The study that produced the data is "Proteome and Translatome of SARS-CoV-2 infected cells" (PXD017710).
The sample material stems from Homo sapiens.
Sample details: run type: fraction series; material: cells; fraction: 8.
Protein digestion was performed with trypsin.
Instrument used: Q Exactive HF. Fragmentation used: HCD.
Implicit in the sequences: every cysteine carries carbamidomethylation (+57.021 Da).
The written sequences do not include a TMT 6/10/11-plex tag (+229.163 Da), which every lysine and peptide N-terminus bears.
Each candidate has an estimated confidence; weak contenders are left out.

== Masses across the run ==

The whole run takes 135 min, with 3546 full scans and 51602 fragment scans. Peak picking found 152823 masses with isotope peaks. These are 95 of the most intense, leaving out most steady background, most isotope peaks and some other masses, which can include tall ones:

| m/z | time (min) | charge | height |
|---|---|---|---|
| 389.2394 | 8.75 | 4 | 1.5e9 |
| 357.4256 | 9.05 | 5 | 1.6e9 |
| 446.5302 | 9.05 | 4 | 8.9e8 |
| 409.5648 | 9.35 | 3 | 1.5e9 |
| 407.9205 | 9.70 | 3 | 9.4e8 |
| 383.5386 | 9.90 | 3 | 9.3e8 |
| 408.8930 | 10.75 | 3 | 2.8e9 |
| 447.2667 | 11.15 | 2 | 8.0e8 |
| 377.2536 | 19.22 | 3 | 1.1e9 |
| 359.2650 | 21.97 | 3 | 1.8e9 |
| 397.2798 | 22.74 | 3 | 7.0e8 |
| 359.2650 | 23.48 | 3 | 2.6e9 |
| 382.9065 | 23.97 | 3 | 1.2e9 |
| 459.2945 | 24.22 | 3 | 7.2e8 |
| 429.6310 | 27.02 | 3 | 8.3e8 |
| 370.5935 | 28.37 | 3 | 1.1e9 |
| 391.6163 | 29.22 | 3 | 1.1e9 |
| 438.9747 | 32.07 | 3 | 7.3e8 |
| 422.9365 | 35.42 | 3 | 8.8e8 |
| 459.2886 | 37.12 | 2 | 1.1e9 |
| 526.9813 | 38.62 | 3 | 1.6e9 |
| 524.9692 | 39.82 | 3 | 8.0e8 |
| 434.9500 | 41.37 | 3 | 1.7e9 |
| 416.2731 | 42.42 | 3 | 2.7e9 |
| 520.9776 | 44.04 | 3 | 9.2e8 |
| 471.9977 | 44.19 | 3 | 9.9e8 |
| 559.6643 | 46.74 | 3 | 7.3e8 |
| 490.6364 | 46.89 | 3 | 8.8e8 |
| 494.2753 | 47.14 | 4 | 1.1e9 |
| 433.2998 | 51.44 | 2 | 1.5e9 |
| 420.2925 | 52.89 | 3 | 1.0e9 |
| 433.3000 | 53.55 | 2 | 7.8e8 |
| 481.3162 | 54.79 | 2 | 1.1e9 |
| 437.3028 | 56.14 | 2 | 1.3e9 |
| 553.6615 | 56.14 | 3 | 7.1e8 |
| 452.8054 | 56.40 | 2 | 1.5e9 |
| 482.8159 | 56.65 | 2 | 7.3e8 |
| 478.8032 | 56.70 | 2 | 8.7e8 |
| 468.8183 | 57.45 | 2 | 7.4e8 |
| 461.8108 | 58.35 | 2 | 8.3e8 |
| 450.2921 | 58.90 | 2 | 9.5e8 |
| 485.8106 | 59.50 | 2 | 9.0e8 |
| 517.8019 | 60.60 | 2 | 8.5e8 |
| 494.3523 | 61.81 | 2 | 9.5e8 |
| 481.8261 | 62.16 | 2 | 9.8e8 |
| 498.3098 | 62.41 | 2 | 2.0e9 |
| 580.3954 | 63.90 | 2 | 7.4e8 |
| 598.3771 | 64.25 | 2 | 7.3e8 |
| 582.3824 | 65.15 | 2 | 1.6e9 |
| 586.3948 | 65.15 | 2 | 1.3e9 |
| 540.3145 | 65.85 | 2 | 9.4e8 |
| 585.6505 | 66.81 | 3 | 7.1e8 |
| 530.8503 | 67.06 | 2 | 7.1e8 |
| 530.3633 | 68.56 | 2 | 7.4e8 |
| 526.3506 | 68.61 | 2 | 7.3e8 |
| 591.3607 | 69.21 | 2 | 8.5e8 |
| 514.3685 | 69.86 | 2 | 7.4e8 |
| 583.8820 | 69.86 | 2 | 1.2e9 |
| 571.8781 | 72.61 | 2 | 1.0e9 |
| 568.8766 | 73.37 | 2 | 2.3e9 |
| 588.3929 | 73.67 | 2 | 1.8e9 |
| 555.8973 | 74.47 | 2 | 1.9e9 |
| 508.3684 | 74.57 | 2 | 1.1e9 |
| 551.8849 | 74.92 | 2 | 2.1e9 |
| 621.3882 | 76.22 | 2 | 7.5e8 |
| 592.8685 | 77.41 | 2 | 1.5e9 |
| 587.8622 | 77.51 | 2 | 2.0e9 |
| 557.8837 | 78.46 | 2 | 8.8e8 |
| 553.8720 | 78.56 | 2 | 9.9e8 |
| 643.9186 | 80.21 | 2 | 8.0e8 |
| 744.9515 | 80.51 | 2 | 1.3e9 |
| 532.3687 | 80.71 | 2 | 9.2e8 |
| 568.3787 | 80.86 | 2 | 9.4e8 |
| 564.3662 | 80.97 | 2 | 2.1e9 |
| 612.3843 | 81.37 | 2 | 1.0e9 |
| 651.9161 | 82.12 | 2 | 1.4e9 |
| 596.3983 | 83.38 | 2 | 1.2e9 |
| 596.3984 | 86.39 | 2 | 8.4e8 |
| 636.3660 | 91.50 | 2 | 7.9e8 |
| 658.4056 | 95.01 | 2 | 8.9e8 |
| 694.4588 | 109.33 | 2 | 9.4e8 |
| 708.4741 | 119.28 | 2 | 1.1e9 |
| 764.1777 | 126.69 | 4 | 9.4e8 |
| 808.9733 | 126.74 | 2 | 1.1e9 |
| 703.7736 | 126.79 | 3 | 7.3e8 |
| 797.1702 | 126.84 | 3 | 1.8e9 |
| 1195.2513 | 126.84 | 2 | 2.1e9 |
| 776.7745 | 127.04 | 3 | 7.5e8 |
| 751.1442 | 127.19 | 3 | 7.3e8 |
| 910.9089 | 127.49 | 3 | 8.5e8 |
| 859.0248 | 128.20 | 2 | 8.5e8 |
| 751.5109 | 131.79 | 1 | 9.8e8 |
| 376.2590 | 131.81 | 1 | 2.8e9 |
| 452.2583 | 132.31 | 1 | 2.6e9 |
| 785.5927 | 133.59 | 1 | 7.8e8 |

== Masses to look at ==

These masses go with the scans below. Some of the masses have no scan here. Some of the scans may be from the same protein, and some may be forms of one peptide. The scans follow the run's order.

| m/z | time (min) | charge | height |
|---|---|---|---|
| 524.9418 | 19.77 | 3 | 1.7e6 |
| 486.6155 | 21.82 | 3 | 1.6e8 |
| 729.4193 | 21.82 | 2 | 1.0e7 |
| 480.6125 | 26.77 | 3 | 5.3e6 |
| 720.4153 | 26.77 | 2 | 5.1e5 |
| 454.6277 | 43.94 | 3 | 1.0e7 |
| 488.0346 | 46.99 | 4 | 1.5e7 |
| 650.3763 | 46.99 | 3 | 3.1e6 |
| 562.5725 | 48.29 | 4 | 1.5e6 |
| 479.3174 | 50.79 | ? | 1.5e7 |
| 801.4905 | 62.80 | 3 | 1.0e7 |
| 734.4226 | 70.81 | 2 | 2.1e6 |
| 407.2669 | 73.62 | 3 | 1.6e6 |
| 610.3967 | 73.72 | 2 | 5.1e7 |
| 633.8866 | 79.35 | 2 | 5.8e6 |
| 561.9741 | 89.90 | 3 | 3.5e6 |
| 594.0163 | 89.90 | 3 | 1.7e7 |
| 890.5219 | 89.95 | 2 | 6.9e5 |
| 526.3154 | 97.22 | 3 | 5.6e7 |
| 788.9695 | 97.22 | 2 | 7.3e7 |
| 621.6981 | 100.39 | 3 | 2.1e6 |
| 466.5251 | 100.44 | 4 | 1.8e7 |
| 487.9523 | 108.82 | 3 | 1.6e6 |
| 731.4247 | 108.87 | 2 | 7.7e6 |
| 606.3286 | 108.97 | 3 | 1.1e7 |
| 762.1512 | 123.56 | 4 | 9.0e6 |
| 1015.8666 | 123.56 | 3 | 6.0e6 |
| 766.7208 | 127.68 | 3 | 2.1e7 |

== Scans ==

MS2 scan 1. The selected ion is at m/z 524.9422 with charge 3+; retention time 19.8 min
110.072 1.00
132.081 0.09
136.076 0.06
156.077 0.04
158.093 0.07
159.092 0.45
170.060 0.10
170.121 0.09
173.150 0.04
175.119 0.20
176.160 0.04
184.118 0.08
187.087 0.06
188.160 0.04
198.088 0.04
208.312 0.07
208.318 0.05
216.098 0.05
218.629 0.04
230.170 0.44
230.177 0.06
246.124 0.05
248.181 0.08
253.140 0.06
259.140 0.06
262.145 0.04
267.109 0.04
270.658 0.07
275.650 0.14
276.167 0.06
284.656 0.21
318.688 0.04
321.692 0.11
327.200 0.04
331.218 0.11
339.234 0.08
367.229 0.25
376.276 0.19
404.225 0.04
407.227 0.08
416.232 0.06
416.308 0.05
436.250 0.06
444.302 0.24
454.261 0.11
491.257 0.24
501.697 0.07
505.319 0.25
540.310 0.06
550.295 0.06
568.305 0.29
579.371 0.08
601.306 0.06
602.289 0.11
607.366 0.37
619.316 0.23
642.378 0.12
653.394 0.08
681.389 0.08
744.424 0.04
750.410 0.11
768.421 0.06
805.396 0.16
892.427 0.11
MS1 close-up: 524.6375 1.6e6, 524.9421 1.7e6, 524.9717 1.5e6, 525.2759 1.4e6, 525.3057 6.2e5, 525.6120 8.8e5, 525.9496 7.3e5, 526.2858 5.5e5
Suggested sequence: HSNLSWQSQTR
Assignment confidence: very high, 99%
Fragment matches: y1 (175.119), y2 (276.167), y3 (404.225), y4 (491.257), y5 (619.316), y6 (805.396), y7 (892.427), b1 (367.229), b1++ (184.118), b2 (454.261), b3 (568.305), b3++ (284.656), b4 (681.389), b5 (768.421), y1-NH3 (158.093), y2-NH3 (259.140), y5-H2O (601.306), y5-NH3 (602.289), b2-H2O (436.250), b2-H2O++ (218.629), b3-H2O (550.295), b3-H2O++ (275.650), b5-H2O (750.410), a1 (339.234), a3 (540.310), a4 (653.394), QS-H2O internal (198.088), QS internal (216.098), Imm-H (110.072), Imm-W (159.092), intact tag (230.170)

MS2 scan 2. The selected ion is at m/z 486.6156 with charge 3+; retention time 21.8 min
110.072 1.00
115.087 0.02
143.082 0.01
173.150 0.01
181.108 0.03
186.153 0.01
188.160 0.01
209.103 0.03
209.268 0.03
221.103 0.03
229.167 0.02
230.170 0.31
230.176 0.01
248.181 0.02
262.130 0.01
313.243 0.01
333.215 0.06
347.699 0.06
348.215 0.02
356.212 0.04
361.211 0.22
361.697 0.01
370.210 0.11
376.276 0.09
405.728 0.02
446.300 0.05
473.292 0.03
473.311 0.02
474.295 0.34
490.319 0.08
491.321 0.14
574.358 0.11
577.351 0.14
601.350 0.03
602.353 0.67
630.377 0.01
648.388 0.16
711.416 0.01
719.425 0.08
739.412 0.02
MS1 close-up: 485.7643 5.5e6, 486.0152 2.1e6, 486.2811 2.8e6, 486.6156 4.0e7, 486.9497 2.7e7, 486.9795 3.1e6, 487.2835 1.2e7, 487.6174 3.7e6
Suggested sequence: MLQHAASNK
Assignment confidence: very high, 99%
Fragment matches: y1 (376.276), y2 (490.319), y3 (577.351), y4 (648.388), y5 (719.425), b1 (361.211), b2 (474.295), b3 (602.353), b4 (739.412), b4++ (370.210), b5++ (405.728), y2-NH3 (473.292), y4-H2O (630.377), b4-NH3++ (361.697), a1 (333.215), a2 (446.300), a3 (574.358), a4 (711.416), AA-CO internal (115.087), AA internal (143.082), HA-CO internal (181.108), HA internal (209.103), Imm-H (110.072), intact tag (230.170)

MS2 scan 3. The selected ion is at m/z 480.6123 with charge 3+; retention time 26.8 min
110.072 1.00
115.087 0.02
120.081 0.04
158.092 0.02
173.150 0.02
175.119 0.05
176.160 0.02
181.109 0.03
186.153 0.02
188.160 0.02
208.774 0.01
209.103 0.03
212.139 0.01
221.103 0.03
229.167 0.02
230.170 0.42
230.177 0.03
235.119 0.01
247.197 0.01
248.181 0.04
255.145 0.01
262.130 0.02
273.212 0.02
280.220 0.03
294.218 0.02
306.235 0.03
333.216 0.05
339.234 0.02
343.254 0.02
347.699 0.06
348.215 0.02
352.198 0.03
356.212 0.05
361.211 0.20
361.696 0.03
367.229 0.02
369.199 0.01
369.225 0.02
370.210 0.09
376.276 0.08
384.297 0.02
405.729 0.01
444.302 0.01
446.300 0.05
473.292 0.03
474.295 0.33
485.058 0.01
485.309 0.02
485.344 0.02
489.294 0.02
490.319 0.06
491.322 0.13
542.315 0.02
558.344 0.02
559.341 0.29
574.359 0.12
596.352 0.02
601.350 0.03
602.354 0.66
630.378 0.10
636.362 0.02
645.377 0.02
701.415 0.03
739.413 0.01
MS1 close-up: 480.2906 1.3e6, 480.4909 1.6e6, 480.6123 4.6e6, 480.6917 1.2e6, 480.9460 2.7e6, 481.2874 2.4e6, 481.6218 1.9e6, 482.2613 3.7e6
Relative to scan 2, this peptide measures about 18.01 Da lighter. The peaks in common include scan 2's b1, b2, b3, b4, b4++, b5++, y1 and y2. Moved by the same mass: scan 2's y3 to 559.341, y4 to 630.378, y5 to 701.415.
Suggested sequence: MLQHAAS(-h2o)NK
Assignment confidence: high, 90%
Fragment matches: y1 (376.276), y2 (490.319), y3 (559.341), y4 (630.378), y5 (701.415), b1 (361.211), b2 (474.295), b3 (602.354), b4 (739.413), b4++ (370.210), b5++ (405.729), y2-NH3 (473.292), y3-NH3 (542.315), b4-NH3++ (361.696), a1 (333.216), a2 (446.300), a3 (574.359), HA-CO internal (181.109), HA internal (209.103), Imm-H (110.072), intact tag (230.170)

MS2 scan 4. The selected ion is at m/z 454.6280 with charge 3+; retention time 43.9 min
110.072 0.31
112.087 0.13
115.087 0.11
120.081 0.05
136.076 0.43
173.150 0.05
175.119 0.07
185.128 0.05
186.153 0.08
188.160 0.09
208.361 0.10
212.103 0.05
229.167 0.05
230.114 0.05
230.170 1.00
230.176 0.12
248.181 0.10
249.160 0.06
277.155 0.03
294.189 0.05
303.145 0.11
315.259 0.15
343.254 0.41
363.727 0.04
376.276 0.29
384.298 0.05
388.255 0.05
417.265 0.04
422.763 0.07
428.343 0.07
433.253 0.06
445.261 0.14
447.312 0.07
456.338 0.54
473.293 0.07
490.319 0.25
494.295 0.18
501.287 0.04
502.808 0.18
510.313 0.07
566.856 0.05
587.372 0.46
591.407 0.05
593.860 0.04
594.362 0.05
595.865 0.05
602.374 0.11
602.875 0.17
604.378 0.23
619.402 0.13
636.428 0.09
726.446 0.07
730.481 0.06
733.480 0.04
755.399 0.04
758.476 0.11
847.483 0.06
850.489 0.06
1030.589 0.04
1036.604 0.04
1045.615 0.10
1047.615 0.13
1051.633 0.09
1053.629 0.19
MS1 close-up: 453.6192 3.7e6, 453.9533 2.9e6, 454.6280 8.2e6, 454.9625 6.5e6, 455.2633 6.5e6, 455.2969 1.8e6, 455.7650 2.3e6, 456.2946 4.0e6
Suggested sequence: LLYRPNK
Assignment confidence: very high, 99%
Fragment matches: y1 (376.276), y2 (490.319), y3 (587.372), y3++ (294.189), y6++ (510.313), b1 (343.254), b2 (456.338), b3 (619.402), b4++ (388.255), y2-NH3 (473.293), y4-NH3 (726.446), y4-NH3++ (363.727), y5-NH3++ (445.261), b4-NH3 (758.476), a1 (315.259), a2 (428.343), a3 (591.407), PN internal (212.103), LY-CO internal (249.160), LY internal (277.155), LYR internal (433.253), Imm-R-NH3 (112.087), Imm-Y (136.076), intact tag (230.170)

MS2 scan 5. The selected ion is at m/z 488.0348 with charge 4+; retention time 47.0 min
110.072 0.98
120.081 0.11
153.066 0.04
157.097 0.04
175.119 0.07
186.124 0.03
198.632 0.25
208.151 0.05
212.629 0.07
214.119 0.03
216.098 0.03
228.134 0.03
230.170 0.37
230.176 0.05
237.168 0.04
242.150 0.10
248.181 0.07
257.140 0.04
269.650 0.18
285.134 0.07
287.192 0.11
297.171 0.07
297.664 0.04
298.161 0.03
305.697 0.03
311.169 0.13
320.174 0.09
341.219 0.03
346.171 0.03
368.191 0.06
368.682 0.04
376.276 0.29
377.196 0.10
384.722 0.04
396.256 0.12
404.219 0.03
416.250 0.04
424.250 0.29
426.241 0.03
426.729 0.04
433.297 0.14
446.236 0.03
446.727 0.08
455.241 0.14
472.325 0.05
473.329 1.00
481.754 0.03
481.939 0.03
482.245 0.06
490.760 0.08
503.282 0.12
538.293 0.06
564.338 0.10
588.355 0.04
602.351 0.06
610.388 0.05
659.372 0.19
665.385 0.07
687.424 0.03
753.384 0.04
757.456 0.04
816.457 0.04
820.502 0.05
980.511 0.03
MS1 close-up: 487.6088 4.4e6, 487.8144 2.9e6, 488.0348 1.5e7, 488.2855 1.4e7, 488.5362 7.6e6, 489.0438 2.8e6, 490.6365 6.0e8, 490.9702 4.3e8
Suggested sequence: GHNTNVGAIVFHPK
Assignment confidence: very high, 99%
Fragment matches: y1 (376.276), y2 (473.329), y2++ (237.168), y3 (610.388), y3++ (305.697), y4 (757.456), b1 (287.192), b2 (424.250), b2++ (212.629), b3 (538.293), b3++ (269.650), b4++ (320.174), b5 (753.384), b5++ (377.196), b6++ (426.729), b7++ (455.241), b8 (980.511), b8++ (490.760), b4-H2O++ (311.169), b5-H2O++ (368.191), b5-NH3++ (368.682), b7-H2O++ (446.236), b7-NH3++ (446.727), b8-H2O++ (481.754), b8-NH3++ (482.245), a2 (396.256), VG internal (157.097), NV-CO internal (186.124), NV internal (214.119), NT internal (216.098), VGA internal (228.134), GAI internal (242.150), FH-CO internal (257.140), FH internal (285.134), VGAI internal (341.219), Imm-H (110.072), Imm-F (120.081), intact tag (230.170)

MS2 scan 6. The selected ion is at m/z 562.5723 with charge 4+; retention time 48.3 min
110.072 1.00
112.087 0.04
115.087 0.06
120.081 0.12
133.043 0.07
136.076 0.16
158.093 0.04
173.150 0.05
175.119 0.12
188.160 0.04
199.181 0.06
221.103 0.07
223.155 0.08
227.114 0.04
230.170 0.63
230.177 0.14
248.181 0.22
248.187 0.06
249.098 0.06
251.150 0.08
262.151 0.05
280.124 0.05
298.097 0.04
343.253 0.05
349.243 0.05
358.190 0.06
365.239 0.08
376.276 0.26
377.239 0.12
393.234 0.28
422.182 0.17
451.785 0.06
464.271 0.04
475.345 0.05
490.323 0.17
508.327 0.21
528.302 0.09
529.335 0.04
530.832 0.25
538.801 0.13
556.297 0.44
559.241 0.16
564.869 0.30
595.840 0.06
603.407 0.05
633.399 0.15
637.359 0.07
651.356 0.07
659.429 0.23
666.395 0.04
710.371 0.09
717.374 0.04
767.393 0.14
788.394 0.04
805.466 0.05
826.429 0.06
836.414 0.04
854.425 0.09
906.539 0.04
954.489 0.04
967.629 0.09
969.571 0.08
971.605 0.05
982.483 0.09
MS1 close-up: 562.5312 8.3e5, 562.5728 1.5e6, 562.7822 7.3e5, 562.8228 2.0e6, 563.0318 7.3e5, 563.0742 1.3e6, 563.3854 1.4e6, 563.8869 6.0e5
Suggested sequence: YYPGGSQHLISRPSVK
Assignment confidence: very high, 99%
Fragment matches: y1 (376.276), y2 (475.345), y4 (659.429), y6++ (451.785), y7++ (508.327), y8++ (564.869), y9++ (633.399), b1 (393.234), b2 (556.297), b4 (710.371), b5 (767.393), b6 (854.425), b7 (982.483), b6-H2O (836.414), a1 (365.239), a2 (528.302), a6 (826.429), a7 (954.489), HL-CO internal (223.155), HL internal (251.150), Imm-H (110.072), Imm-R-NH3 (112.087), Imm-Y (136.076), intact tag (230.170)

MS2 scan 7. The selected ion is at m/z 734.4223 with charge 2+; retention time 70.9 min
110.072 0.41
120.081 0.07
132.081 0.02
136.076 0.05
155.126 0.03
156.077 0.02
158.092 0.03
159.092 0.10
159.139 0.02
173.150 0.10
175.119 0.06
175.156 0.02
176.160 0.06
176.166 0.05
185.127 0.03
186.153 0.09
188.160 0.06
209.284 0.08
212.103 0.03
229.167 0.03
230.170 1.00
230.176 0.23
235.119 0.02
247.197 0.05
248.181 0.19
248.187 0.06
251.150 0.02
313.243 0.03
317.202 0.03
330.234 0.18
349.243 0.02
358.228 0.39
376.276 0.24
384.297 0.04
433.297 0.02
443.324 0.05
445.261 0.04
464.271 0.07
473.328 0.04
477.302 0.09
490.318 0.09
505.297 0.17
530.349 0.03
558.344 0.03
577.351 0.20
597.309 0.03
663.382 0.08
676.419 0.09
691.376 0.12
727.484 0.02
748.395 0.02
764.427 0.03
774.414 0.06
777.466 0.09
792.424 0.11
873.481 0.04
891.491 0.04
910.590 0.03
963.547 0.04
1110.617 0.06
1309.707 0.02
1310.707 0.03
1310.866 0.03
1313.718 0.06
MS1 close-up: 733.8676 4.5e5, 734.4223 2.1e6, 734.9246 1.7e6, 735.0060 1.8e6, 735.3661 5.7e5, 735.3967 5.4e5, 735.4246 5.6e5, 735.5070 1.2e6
Suggested sequence: QFWTVSNK
Assignment confidence: very high, 99%
Fragment matches: y1 (376.276), y2 (490.318), y3 (577.351), y4 (676.419), y5 (777.466), y6 (963.547), y7 (1110.617), b1 (358.228), b2 (505.297), b3 (691.376), b4 (792.424), b5 (891.491), b4-H2O (774.414), b5-H2O (873.481), a1 (330.234), a2 (477.302), a3 (663.382), a4 (764.427), Imm-F (120.081), Imm-W (159.092), intact tag (230.170)

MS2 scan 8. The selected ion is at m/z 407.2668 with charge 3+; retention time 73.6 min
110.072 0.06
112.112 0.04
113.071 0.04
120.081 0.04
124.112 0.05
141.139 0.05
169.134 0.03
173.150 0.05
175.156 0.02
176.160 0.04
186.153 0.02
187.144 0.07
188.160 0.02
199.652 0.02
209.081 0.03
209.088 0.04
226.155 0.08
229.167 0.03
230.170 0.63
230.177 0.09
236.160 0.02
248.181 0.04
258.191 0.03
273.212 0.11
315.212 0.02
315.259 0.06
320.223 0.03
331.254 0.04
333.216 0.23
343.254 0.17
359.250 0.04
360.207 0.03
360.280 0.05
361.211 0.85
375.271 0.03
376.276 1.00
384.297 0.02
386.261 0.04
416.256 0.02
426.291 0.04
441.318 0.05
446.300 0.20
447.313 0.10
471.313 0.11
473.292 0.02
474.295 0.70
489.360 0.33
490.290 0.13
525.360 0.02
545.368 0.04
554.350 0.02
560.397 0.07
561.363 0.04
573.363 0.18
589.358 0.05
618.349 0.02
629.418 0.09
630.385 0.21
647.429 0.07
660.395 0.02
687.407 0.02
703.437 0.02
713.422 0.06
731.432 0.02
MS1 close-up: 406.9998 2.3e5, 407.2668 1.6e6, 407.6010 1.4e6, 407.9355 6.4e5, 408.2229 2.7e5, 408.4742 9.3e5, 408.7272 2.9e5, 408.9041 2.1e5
Suggested sequence: MIVGTLK
Assignment confidence: very high, 99%
Fragment matches: y1 (376.276), y2 (489.360), y4 (647.429), b1 (361.211), b2 (474.295), b3 (573.363), b4 (630.385), b5 (731.432), y1-NH3 (359.250), y4-H2O (629.418), y4-H2O++ (315.212), b5-H2O (713.422), a1 (333.216), a2 (446.300), a3 (545.368), a5 (703.437), intact tag (230.170)

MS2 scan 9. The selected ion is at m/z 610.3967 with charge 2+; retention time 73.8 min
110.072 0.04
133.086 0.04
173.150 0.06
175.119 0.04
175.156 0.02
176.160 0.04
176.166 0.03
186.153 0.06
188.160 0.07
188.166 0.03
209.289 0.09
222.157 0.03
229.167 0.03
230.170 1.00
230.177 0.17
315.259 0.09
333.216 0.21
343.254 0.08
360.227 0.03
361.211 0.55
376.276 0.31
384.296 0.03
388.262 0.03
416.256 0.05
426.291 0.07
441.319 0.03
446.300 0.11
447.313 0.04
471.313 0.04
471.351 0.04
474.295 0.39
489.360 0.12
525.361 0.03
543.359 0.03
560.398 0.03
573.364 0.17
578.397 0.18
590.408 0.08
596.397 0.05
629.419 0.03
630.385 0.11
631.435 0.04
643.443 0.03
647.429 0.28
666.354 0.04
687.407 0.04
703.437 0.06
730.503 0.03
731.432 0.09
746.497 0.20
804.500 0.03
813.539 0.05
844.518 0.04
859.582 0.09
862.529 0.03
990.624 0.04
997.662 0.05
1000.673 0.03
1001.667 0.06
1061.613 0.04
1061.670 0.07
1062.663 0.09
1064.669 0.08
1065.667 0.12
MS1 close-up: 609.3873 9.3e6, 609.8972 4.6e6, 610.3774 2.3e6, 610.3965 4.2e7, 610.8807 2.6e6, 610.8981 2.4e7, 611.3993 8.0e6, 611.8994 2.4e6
Same neutral mass as scan 8, at another charge and at about the same time. The peaks in common include scan 8's b1, b2, b3, b4, b5, y1, y2 and y4.
Suggested sequence: MIVGTLK
Assignment confidence: very high, 99%
Fragment matches: y1 (376.276), y2 (489.360), y3 (590.408), y4 (647.429), y5 (746.497), y6 (859.582), b1 (361.211), b2 (474.295), b3 (573.364), b4 (630.385), b5 (731.432), b6 (844.518), y2-H2O (471.351), y4-H2O (629.419), a1 (333.216), a2 (446.300), a5 (703.437), intact tag (230.170)

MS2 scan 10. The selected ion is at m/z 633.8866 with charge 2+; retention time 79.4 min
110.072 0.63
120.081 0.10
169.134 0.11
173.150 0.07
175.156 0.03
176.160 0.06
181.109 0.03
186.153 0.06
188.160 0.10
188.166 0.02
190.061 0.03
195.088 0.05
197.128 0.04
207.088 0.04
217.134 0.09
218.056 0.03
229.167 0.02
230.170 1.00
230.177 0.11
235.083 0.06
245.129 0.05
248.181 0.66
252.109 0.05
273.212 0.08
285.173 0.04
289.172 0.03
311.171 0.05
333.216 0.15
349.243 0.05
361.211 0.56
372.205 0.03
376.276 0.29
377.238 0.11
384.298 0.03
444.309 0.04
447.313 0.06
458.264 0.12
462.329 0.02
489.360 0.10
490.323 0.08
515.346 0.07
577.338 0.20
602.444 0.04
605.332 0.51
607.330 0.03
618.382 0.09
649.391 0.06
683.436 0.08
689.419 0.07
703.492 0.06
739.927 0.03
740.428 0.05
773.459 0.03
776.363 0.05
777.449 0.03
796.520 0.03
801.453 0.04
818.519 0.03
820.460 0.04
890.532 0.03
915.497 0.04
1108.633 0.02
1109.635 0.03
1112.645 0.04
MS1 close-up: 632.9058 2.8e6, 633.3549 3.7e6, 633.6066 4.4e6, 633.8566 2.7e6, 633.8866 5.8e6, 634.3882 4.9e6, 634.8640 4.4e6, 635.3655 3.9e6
Suggested sequence: FLQAMAK
Assignment confidence: high, 90%
Fragment matches: y1 (376.276), y2 (447.313), y4 (649.391), y5 (777.449), y6 (890.532), b1 (377.238), b2 (490.323), b3 (618.382), b4 (689.419), b5 (820.460), a1 (349.243), a2 (462.329), Imm-F (120.081), intact tag (230.170)

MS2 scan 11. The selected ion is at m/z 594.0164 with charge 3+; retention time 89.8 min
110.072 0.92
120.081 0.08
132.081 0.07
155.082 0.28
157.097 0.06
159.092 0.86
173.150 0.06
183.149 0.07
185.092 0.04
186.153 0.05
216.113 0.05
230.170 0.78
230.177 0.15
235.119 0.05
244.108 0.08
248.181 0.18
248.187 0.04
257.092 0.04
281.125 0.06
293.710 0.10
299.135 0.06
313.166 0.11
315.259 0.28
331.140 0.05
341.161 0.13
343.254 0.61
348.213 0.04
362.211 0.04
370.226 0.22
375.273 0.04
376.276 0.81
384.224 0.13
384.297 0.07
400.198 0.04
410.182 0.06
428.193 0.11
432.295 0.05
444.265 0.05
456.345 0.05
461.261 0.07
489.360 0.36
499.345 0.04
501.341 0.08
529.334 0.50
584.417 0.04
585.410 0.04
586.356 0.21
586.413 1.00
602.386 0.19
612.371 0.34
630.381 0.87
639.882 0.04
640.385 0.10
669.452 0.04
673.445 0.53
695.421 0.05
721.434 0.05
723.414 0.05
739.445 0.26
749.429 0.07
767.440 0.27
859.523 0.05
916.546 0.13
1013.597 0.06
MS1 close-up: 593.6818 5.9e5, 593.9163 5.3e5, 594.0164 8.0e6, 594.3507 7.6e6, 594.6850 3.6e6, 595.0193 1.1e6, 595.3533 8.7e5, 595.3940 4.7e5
Suggested sequence: IWTHPGWSPLK
Assignment confidence: very high, 99%
Fragment matches: y1 (376.276), y2 (489.360), y3 (586.413), y3++ (293.710), y4 (673.445), y5 (859.523), y6 (916.546), y7 (1013.597), b1 (343.254), b2 (529.334), b3 (630.381), b4 (767.440), b4++ (384.224), b6++ (461.261), b3-H2O (612.371), b4-H2O (749.429), a1 (315.259), a2 (501.341), a3 (602.386), a4 (739.445), PG internal (155.082), SP-CO internal (157.097), SP internal (185.092), GW-CO internal (216.113), HP internal (235.119), GW internal (244.108), GWS internal (331.140), PGW internal (341.161), PGWS internal (428.193), Imm-H (110.072), Imm-W (159.092), intact tag (230.170)

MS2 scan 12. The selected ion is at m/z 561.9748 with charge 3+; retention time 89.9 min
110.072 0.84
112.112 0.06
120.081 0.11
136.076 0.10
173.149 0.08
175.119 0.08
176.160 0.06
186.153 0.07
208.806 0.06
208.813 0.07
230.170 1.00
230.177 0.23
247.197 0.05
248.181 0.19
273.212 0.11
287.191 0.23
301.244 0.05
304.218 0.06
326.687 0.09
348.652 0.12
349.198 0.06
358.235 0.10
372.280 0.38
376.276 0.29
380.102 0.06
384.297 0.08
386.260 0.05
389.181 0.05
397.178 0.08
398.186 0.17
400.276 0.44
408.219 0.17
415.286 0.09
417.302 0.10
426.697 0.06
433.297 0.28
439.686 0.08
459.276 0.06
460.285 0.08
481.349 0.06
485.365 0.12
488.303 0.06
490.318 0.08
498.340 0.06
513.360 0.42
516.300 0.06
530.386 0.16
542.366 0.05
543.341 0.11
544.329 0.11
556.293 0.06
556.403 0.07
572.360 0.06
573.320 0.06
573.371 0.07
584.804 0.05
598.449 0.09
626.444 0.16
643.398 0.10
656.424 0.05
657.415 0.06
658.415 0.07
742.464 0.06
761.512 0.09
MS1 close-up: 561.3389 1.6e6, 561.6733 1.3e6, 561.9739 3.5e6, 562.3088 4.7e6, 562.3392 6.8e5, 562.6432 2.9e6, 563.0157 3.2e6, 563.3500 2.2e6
Suggested sequence: none found

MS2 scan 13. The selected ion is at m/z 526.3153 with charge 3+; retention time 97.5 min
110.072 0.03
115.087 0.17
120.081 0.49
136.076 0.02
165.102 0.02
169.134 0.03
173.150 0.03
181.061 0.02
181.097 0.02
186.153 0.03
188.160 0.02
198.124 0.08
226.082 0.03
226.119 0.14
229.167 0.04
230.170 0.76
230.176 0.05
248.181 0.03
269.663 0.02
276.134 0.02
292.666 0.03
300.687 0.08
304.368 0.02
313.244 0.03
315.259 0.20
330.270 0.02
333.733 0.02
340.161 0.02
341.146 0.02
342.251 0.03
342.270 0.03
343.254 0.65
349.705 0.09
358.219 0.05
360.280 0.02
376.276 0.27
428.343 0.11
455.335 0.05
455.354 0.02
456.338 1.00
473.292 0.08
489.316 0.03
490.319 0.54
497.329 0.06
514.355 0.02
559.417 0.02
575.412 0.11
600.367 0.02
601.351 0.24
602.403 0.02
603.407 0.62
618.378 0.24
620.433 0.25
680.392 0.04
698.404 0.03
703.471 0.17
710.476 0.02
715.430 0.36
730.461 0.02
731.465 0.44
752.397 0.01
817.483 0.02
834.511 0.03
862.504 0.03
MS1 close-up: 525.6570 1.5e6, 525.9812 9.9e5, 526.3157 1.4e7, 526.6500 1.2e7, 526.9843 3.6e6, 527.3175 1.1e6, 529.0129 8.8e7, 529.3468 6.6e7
Suggested sequence: LIFQMPQNK
Assignment confidence: very high, 99%
Fragment matches: y1 (376.276), y2 (490.319), y3 (618.378), y4 (715.430), y4++ (358.219), b1 (343.254), b2 (456.338), b3 (603.407), b4 (731.465), b5 (862.504), y2-NH3 (473.292), y3-H2O (600.367), y3-NH3 (601.351), y4-NH3 (698.404), y4-NH3++ (349.705), a1 (315.259), a2 (428.343), a3 (575.412), a4 (703.471), a5 (834.511), PQ-CO internal (198.124), PQ internal (226.119), FQ internal (276.134), PQN internal (340.161), Imm-F (120.081), intact tag (230.170)

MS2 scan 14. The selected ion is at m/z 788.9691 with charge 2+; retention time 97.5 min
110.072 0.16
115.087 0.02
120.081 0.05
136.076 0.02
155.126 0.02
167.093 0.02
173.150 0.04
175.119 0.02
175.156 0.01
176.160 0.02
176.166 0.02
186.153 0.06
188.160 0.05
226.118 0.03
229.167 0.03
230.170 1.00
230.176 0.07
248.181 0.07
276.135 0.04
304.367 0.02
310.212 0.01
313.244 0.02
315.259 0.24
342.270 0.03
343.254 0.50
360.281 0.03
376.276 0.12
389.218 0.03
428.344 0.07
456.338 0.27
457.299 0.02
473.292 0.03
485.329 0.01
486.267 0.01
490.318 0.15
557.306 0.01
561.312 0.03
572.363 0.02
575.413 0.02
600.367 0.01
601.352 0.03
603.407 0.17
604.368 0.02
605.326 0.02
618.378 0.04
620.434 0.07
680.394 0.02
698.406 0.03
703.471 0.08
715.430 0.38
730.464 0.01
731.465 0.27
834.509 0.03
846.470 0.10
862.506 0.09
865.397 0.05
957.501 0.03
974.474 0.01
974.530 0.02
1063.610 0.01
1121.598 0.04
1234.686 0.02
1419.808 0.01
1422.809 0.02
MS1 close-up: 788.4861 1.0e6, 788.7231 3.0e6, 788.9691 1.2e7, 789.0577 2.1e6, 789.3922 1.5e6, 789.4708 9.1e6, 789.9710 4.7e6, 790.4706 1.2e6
The same neutral mass as scan 13, at another charge and at about the same time. Shared peaks include that scan's b2, b3, b4, b5, y1, y2, y3 and y4.
Suggested sequence: LIFQMPQNK
Assignment confidence: very high, 99%
Fragment matches: y1 (376.276), y2 (490.318), y3 (618.378), y4 (715.430), y5 (846.470), y6 (974.530), y7 (1121.598), y8 (1234.686), b1 (343.254), b2 (456.338), b3 (603.407), b4 (731.465), b5 (862.506), y2-NH3 (473.292), y3-H2O (600.367), y3-NH3 (601.352), y4-NH3 (698.406), y6-NH3 (957.501), a1 (315.259), a2 (428.344), a3 (575.413), a4 (703.471), a5 (834.509), PQ internal (226.118), FQ internal (276.135), IFQ internal (389.218), Imm-F (120.081), intact tag (230.170)

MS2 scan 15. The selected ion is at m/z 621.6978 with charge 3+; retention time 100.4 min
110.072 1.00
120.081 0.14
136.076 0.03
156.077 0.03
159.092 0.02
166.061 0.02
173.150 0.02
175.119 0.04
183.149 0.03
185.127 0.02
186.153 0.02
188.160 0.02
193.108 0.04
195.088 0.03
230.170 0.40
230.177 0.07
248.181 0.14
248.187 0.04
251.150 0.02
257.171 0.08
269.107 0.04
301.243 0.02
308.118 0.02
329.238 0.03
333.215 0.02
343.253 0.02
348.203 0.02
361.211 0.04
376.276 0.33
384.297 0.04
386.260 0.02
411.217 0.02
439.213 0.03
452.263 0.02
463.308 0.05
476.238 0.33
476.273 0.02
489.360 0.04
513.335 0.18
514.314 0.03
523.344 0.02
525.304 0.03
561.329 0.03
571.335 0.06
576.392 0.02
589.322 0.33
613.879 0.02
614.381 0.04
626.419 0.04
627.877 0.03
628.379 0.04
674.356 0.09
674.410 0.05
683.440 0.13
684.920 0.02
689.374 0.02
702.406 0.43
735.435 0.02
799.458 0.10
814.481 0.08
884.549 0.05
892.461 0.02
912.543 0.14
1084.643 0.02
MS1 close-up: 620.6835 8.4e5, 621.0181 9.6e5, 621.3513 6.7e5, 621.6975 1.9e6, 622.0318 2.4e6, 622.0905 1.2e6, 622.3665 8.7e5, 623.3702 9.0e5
Suggested sequence: MDLLPLHMGLHK
Assignment confidence: very high, 99%
Fragment matches: y1 (376.276), y2 (513.335), y2++ (257.171), y3 (626.419), y4 (683.440), y5 (814.481), y6++ (476.273), b1 (361.211), b2 (476.238), b3 (589.322), b4 (702.406), b5 (799.458), b6 (912.543), b7++ (525.304), a1 (333.215), a3 (561.329), a4 (674.410), a6 (884.549), LH internal (251.150), HM internal (269.107), PLH internal (348.203), LHMG internal (439.213), Imm-H (110.072), intact tag (230.170)

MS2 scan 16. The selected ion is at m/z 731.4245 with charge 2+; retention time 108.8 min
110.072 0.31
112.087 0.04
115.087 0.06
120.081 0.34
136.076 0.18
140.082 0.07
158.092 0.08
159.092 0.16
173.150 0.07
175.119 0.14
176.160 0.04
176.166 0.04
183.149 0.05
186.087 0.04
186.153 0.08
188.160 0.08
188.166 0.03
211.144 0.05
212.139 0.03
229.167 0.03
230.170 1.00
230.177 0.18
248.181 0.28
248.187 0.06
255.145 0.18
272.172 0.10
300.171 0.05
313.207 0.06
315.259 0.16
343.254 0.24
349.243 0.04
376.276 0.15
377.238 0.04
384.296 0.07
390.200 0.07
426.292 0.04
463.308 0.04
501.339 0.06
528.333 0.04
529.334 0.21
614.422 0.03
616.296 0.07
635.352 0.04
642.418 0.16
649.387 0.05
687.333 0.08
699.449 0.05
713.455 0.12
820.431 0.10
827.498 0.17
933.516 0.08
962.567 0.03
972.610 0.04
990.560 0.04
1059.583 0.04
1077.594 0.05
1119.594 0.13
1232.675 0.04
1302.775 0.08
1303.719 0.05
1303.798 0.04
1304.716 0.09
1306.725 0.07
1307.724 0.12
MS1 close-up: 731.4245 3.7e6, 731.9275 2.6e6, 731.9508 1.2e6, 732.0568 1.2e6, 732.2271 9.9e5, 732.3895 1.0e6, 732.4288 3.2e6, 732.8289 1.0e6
Suggested sequence: LWIANYSLPR
Assignment confidence: very high, 99%
Fragment matches: y1 (175.119), y2 (272.172), y5 (635.352), y7 (820.431), y8 (933.516), y9 (1119.594), b1 (343.254), b2 (529.334), b3 (642.418), b4 (713.455), b5 (827.498), b6 (990.560), b7 (1077.594), y1-NH3 (158.092), y2-NH3 (255.145), b7-H2O (1059.583), a1 (315.259), a2 (501.339), a3 (614.422), a6 (962.567), Imm-R-NH3 (112.087), Imm-Y (136.076), Imm-W (159.092), intact tag (230.170)

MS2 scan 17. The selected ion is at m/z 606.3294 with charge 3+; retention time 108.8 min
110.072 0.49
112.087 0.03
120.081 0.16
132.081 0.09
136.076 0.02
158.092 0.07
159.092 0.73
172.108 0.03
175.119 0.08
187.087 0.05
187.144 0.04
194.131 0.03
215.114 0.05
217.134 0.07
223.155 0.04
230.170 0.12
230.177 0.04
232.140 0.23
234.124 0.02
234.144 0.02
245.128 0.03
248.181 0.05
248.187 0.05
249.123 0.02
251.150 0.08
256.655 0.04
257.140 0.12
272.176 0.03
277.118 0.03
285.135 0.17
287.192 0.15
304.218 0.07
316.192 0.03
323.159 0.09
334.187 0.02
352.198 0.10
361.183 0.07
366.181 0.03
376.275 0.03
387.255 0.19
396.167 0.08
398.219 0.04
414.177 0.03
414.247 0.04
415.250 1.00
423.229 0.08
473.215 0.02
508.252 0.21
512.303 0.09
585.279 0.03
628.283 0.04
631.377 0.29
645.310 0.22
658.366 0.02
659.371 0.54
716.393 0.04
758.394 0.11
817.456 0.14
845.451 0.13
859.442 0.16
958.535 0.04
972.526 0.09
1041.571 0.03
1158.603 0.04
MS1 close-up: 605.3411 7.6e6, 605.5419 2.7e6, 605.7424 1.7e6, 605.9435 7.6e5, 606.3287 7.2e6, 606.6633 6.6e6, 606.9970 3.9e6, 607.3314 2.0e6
Suggested sequence: GQPFWLTLHFEGR
Assignment confidence: very high, 99%
Fragment matches: y1 (175.119), y2 (232.140), y3 (361.183), y4 (508.252), y5 (645.310), y5++ (323.159), y6 (758.394), y7 (859.442), y8 (972.526), y9 (1158.603), b1 (287.192), b2 (415.250), b3 (512.303), b4 (659.371), b5 (845.451), b6 (958.535), y1-NH3 (158.092), y2-NH3 (215.114), y5-NH3 (628.283), b7-H2O (1041.571), a2 (387.255), a4 (631.377), a5 (817.456), PF-CO internal (217.134), LH-CO internal (223.155), PF internal (245.128), FE-CO internal (249.123), LH internal (251.150), HF-CO internal (257.140), FE internal (277.118), HF internal (285.135), TLH-H2O internal (334.187), TLH internal (352.198), HFE-H2O internal (396.167), LHF internal (398.219), HFE internal (414.177), Imm-H (110.072), Imm-R-NH3 (112.087), Imm-F (120.081), Imm-W (159.092), intact tag (230.170)

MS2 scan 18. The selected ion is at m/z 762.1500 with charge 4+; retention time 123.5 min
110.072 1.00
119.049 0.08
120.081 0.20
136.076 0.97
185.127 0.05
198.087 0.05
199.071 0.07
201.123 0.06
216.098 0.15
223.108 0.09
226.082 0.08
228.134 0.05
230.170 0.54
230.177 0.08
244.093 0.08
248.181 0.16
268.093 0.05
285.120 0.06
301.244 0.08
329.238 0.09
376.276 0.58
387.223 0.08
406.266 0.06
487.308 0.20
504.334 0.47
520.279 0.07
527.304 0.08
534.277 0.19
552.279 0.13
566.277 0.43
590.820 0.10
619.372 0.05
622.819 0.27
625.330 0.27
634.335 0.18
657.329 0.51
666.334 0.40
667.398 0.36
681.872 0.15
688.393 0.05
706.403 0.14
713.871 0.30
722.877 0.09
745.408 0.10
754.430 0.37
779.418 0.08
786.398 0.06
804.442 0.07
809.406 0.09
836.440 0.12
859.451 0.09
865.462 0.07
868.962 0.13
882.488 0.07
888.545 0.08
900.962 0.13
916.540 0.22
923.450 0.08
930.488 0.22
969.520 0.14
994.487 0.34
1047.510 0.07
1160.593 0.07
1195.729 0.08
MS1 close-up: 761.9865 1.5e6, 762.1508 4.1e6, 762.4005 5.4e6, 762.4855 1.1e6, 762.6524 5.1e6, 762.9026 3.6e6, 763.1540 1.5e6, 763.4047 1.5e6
Suggested sequence: M(ox)FLGDNAHLSIINEYLSQSYQK
Assignment confidence: very high, 99%
Fragment matches: y1 (376.276), y2 (504.334), y3 (667.398), y4 (754.430), y5 (882.488), y6 (969.520), b5 (809.406), b6 (923.450), b7 (994.487), b8++ (566.277), b9++ (622.819), b10++ (666.334), b11++ (722.877), b12++ (779.418), b13++ (836.440), b14++ (900.962), y2-NH3 (487.308), y5-NH3 (865.462), b5-CH4SO (745.408), b6-CH4SO (859.451), b7-CH4SO (930.488), b10-H2O++ (657.329), b11-H2O++ (713.871), SQ-H2O internal (198.087), LS internal (201.123), SQ internal (216.098), NE-H2O internal (226.082), IN internal (228.134), NE internal (244.093), Imm-H (110.072), Imm-F (120.081), Imm-Y (136.076), intact tag (230.170)

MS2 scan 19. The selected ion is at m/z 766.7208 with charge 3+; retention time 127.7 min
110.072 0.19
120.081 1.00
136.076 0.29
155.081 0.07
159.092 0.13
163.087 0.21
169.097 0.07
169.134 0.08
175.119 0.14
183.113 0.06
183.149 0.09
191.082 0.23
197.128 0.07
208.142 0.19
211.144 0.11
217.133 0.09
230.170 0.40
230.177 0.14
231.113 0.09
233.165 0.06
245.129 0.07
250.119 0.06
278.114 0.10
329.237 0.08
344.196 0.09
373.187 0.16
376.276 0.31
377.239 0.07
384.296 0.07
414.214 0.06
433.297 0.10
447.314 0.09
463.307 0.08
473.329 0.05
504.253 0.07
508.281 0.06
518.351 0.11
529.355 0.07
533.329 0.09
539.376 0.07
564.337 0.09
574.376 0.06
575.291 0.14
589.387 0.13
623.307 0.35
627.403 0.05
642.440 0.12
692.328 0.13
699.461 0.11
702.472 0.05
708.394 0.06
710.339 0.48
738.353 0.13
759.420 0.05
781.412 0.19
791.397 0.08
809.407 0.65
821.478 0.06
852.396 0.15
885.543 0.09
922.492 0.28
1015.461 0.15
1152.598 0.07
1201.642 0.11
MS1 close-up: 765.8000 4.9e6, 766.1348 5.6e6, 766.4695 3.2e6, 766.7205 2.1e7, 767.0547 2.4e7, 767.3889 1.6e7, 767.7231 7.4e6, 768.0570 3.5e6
Suggested sequence: FMDSVIFTLYNYASNQR
Assignment confidence: very high, 99%
Fragment matches: y1 (175.119), y4 (504.253), y5 (575.291), y6 (738.353), y7 (852.396), y8 (1015.461), b1 (377.239), b2 (508.281), b3 (623.307), b4 (710.339), b5 (809.407), b6 (922.492), b4-H2O (692.328), b5-H2O (791.397), b8-H2O (1152.598), a5 (781.412), YN-CO internal (250.119), YN internal (278.114), Imm-F (120.081), Imm-Y (136.076), intact tag (230.170)

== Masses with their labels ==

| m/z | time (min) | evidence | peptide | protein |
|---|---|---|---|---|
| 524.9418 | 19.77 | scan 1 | HSNLSWQSQTR | KIDINS220 |
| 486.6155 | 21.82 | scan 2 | MLQHAASNK | IQGAP1 |
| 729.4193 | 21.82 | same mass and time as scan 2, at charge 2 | MLQHAASNK | IQGAP1 |
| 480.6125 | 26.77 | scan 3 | MLQHAAS(-h2o)NK | IQGAP1 |
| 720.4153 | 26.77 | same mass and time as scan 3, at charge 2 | MLQHAAS(-h2o)NK | IQGAP1 |
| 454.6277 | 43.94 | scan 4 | LLYRPNK | KIDINS220 |
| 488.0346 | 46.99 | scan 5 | GHNTNVGAIVFHPK | PRPF4 |
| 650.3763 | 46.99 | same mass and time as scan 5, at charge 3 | GHNTNVGAIVFHPK | PRPF4 |
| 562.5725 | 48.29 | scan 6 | YYPGGSQHLISRPSVK | KIDINS220 |
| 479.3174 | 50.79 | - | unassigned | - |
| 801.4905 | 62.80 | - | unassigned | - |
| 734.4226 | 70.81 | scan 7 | QFWTVSNK | INTS8 |
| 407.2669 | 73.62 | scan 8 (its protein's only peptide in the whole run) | MIVGTLK | LSM8 (rests on one peptide) |
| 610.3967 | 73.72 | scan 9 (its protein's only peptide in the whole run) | MIVGTLK | LSM8 (rests on one peptide) |
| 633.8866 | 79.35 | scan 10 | FLQAMAK | INTS8 |
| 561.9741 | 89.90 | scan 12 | unassigned | - |
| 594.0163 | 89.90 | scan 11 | IWTHPGWSPLK | PRPF4 |
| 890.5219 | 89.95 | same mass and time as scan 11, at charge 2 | IWTHPGWSPLK | PRPF4 |
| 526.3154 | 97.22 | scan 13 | LIFQMPQNK | IQGAP1 (or a close relative) |
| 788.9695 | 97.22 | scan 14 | LIFQMPQNK | IQGAP1 (or a close relative) |
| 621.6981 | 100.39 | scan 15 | MDLLPLHMGLHK | TGM2 |
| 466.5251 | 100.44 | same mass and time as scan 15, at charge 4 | MDLLPLHMGLHK | TGM2 |
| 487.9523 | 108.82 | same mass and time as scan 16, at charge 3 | LWIANYSLPR | PRPF4 |
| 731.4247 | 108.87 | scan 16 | LWIANYSLPR | PRPF4 |
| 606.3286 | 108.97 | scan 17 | GQPFWLTLHFEGR | TGM2 |
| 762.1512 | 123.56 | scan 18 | M(ox)FLGDNAHLSIINEYLSQSYQK | IQGAP1 |
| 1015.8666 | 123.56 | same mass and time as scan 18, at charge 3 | M(ox)FLGDNAHLSIINEYLSQSYQK | IQGAP1 |
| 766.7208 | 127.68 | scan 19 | FMDSVIFTLYNYASNQR | IQGAP1 |

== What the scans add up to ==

- Scans 1, 4 and 6: 3 peptides of Kinase D-interacting substrate of 220 kDa (KIDINS220, Q9ULH0). These scans cover residues 396-402, 1150-1165 and 1345-1355 of its 1771 residues.
- Scans 2, 3, 13, 14, 18 and 19: 4 peptides of Ras GTPase-activating-like protein IQGAP1 (IQGAP1, P46940). These scans cover residues 989-997, 1001-1017 and 1231-1261 of its 1657 residues. 1 of the peptides could also come from a close relative.
- Scans 5, 11 and 16: 3 peptides of U4/U6 small nuclear ribonucleoprotein Prp4 (PRPF4, O43172). These scans cover residues 179-188, 271-284 and 476-486 of its 522 residues.
- Scans 7 and 10: 2 peptides of Integrator complex subunit 8 (INTS8, Q75QN2). These scans cover residues 540-547 and 986-992 of its 995 residues.
- Scans 15 and 17: 2 peptides of Protein-glutamine gamma-glutamyltransferase 2 (TGM2, P21980). These scans cover residues 36-48 and 652-663 of its 687 residues.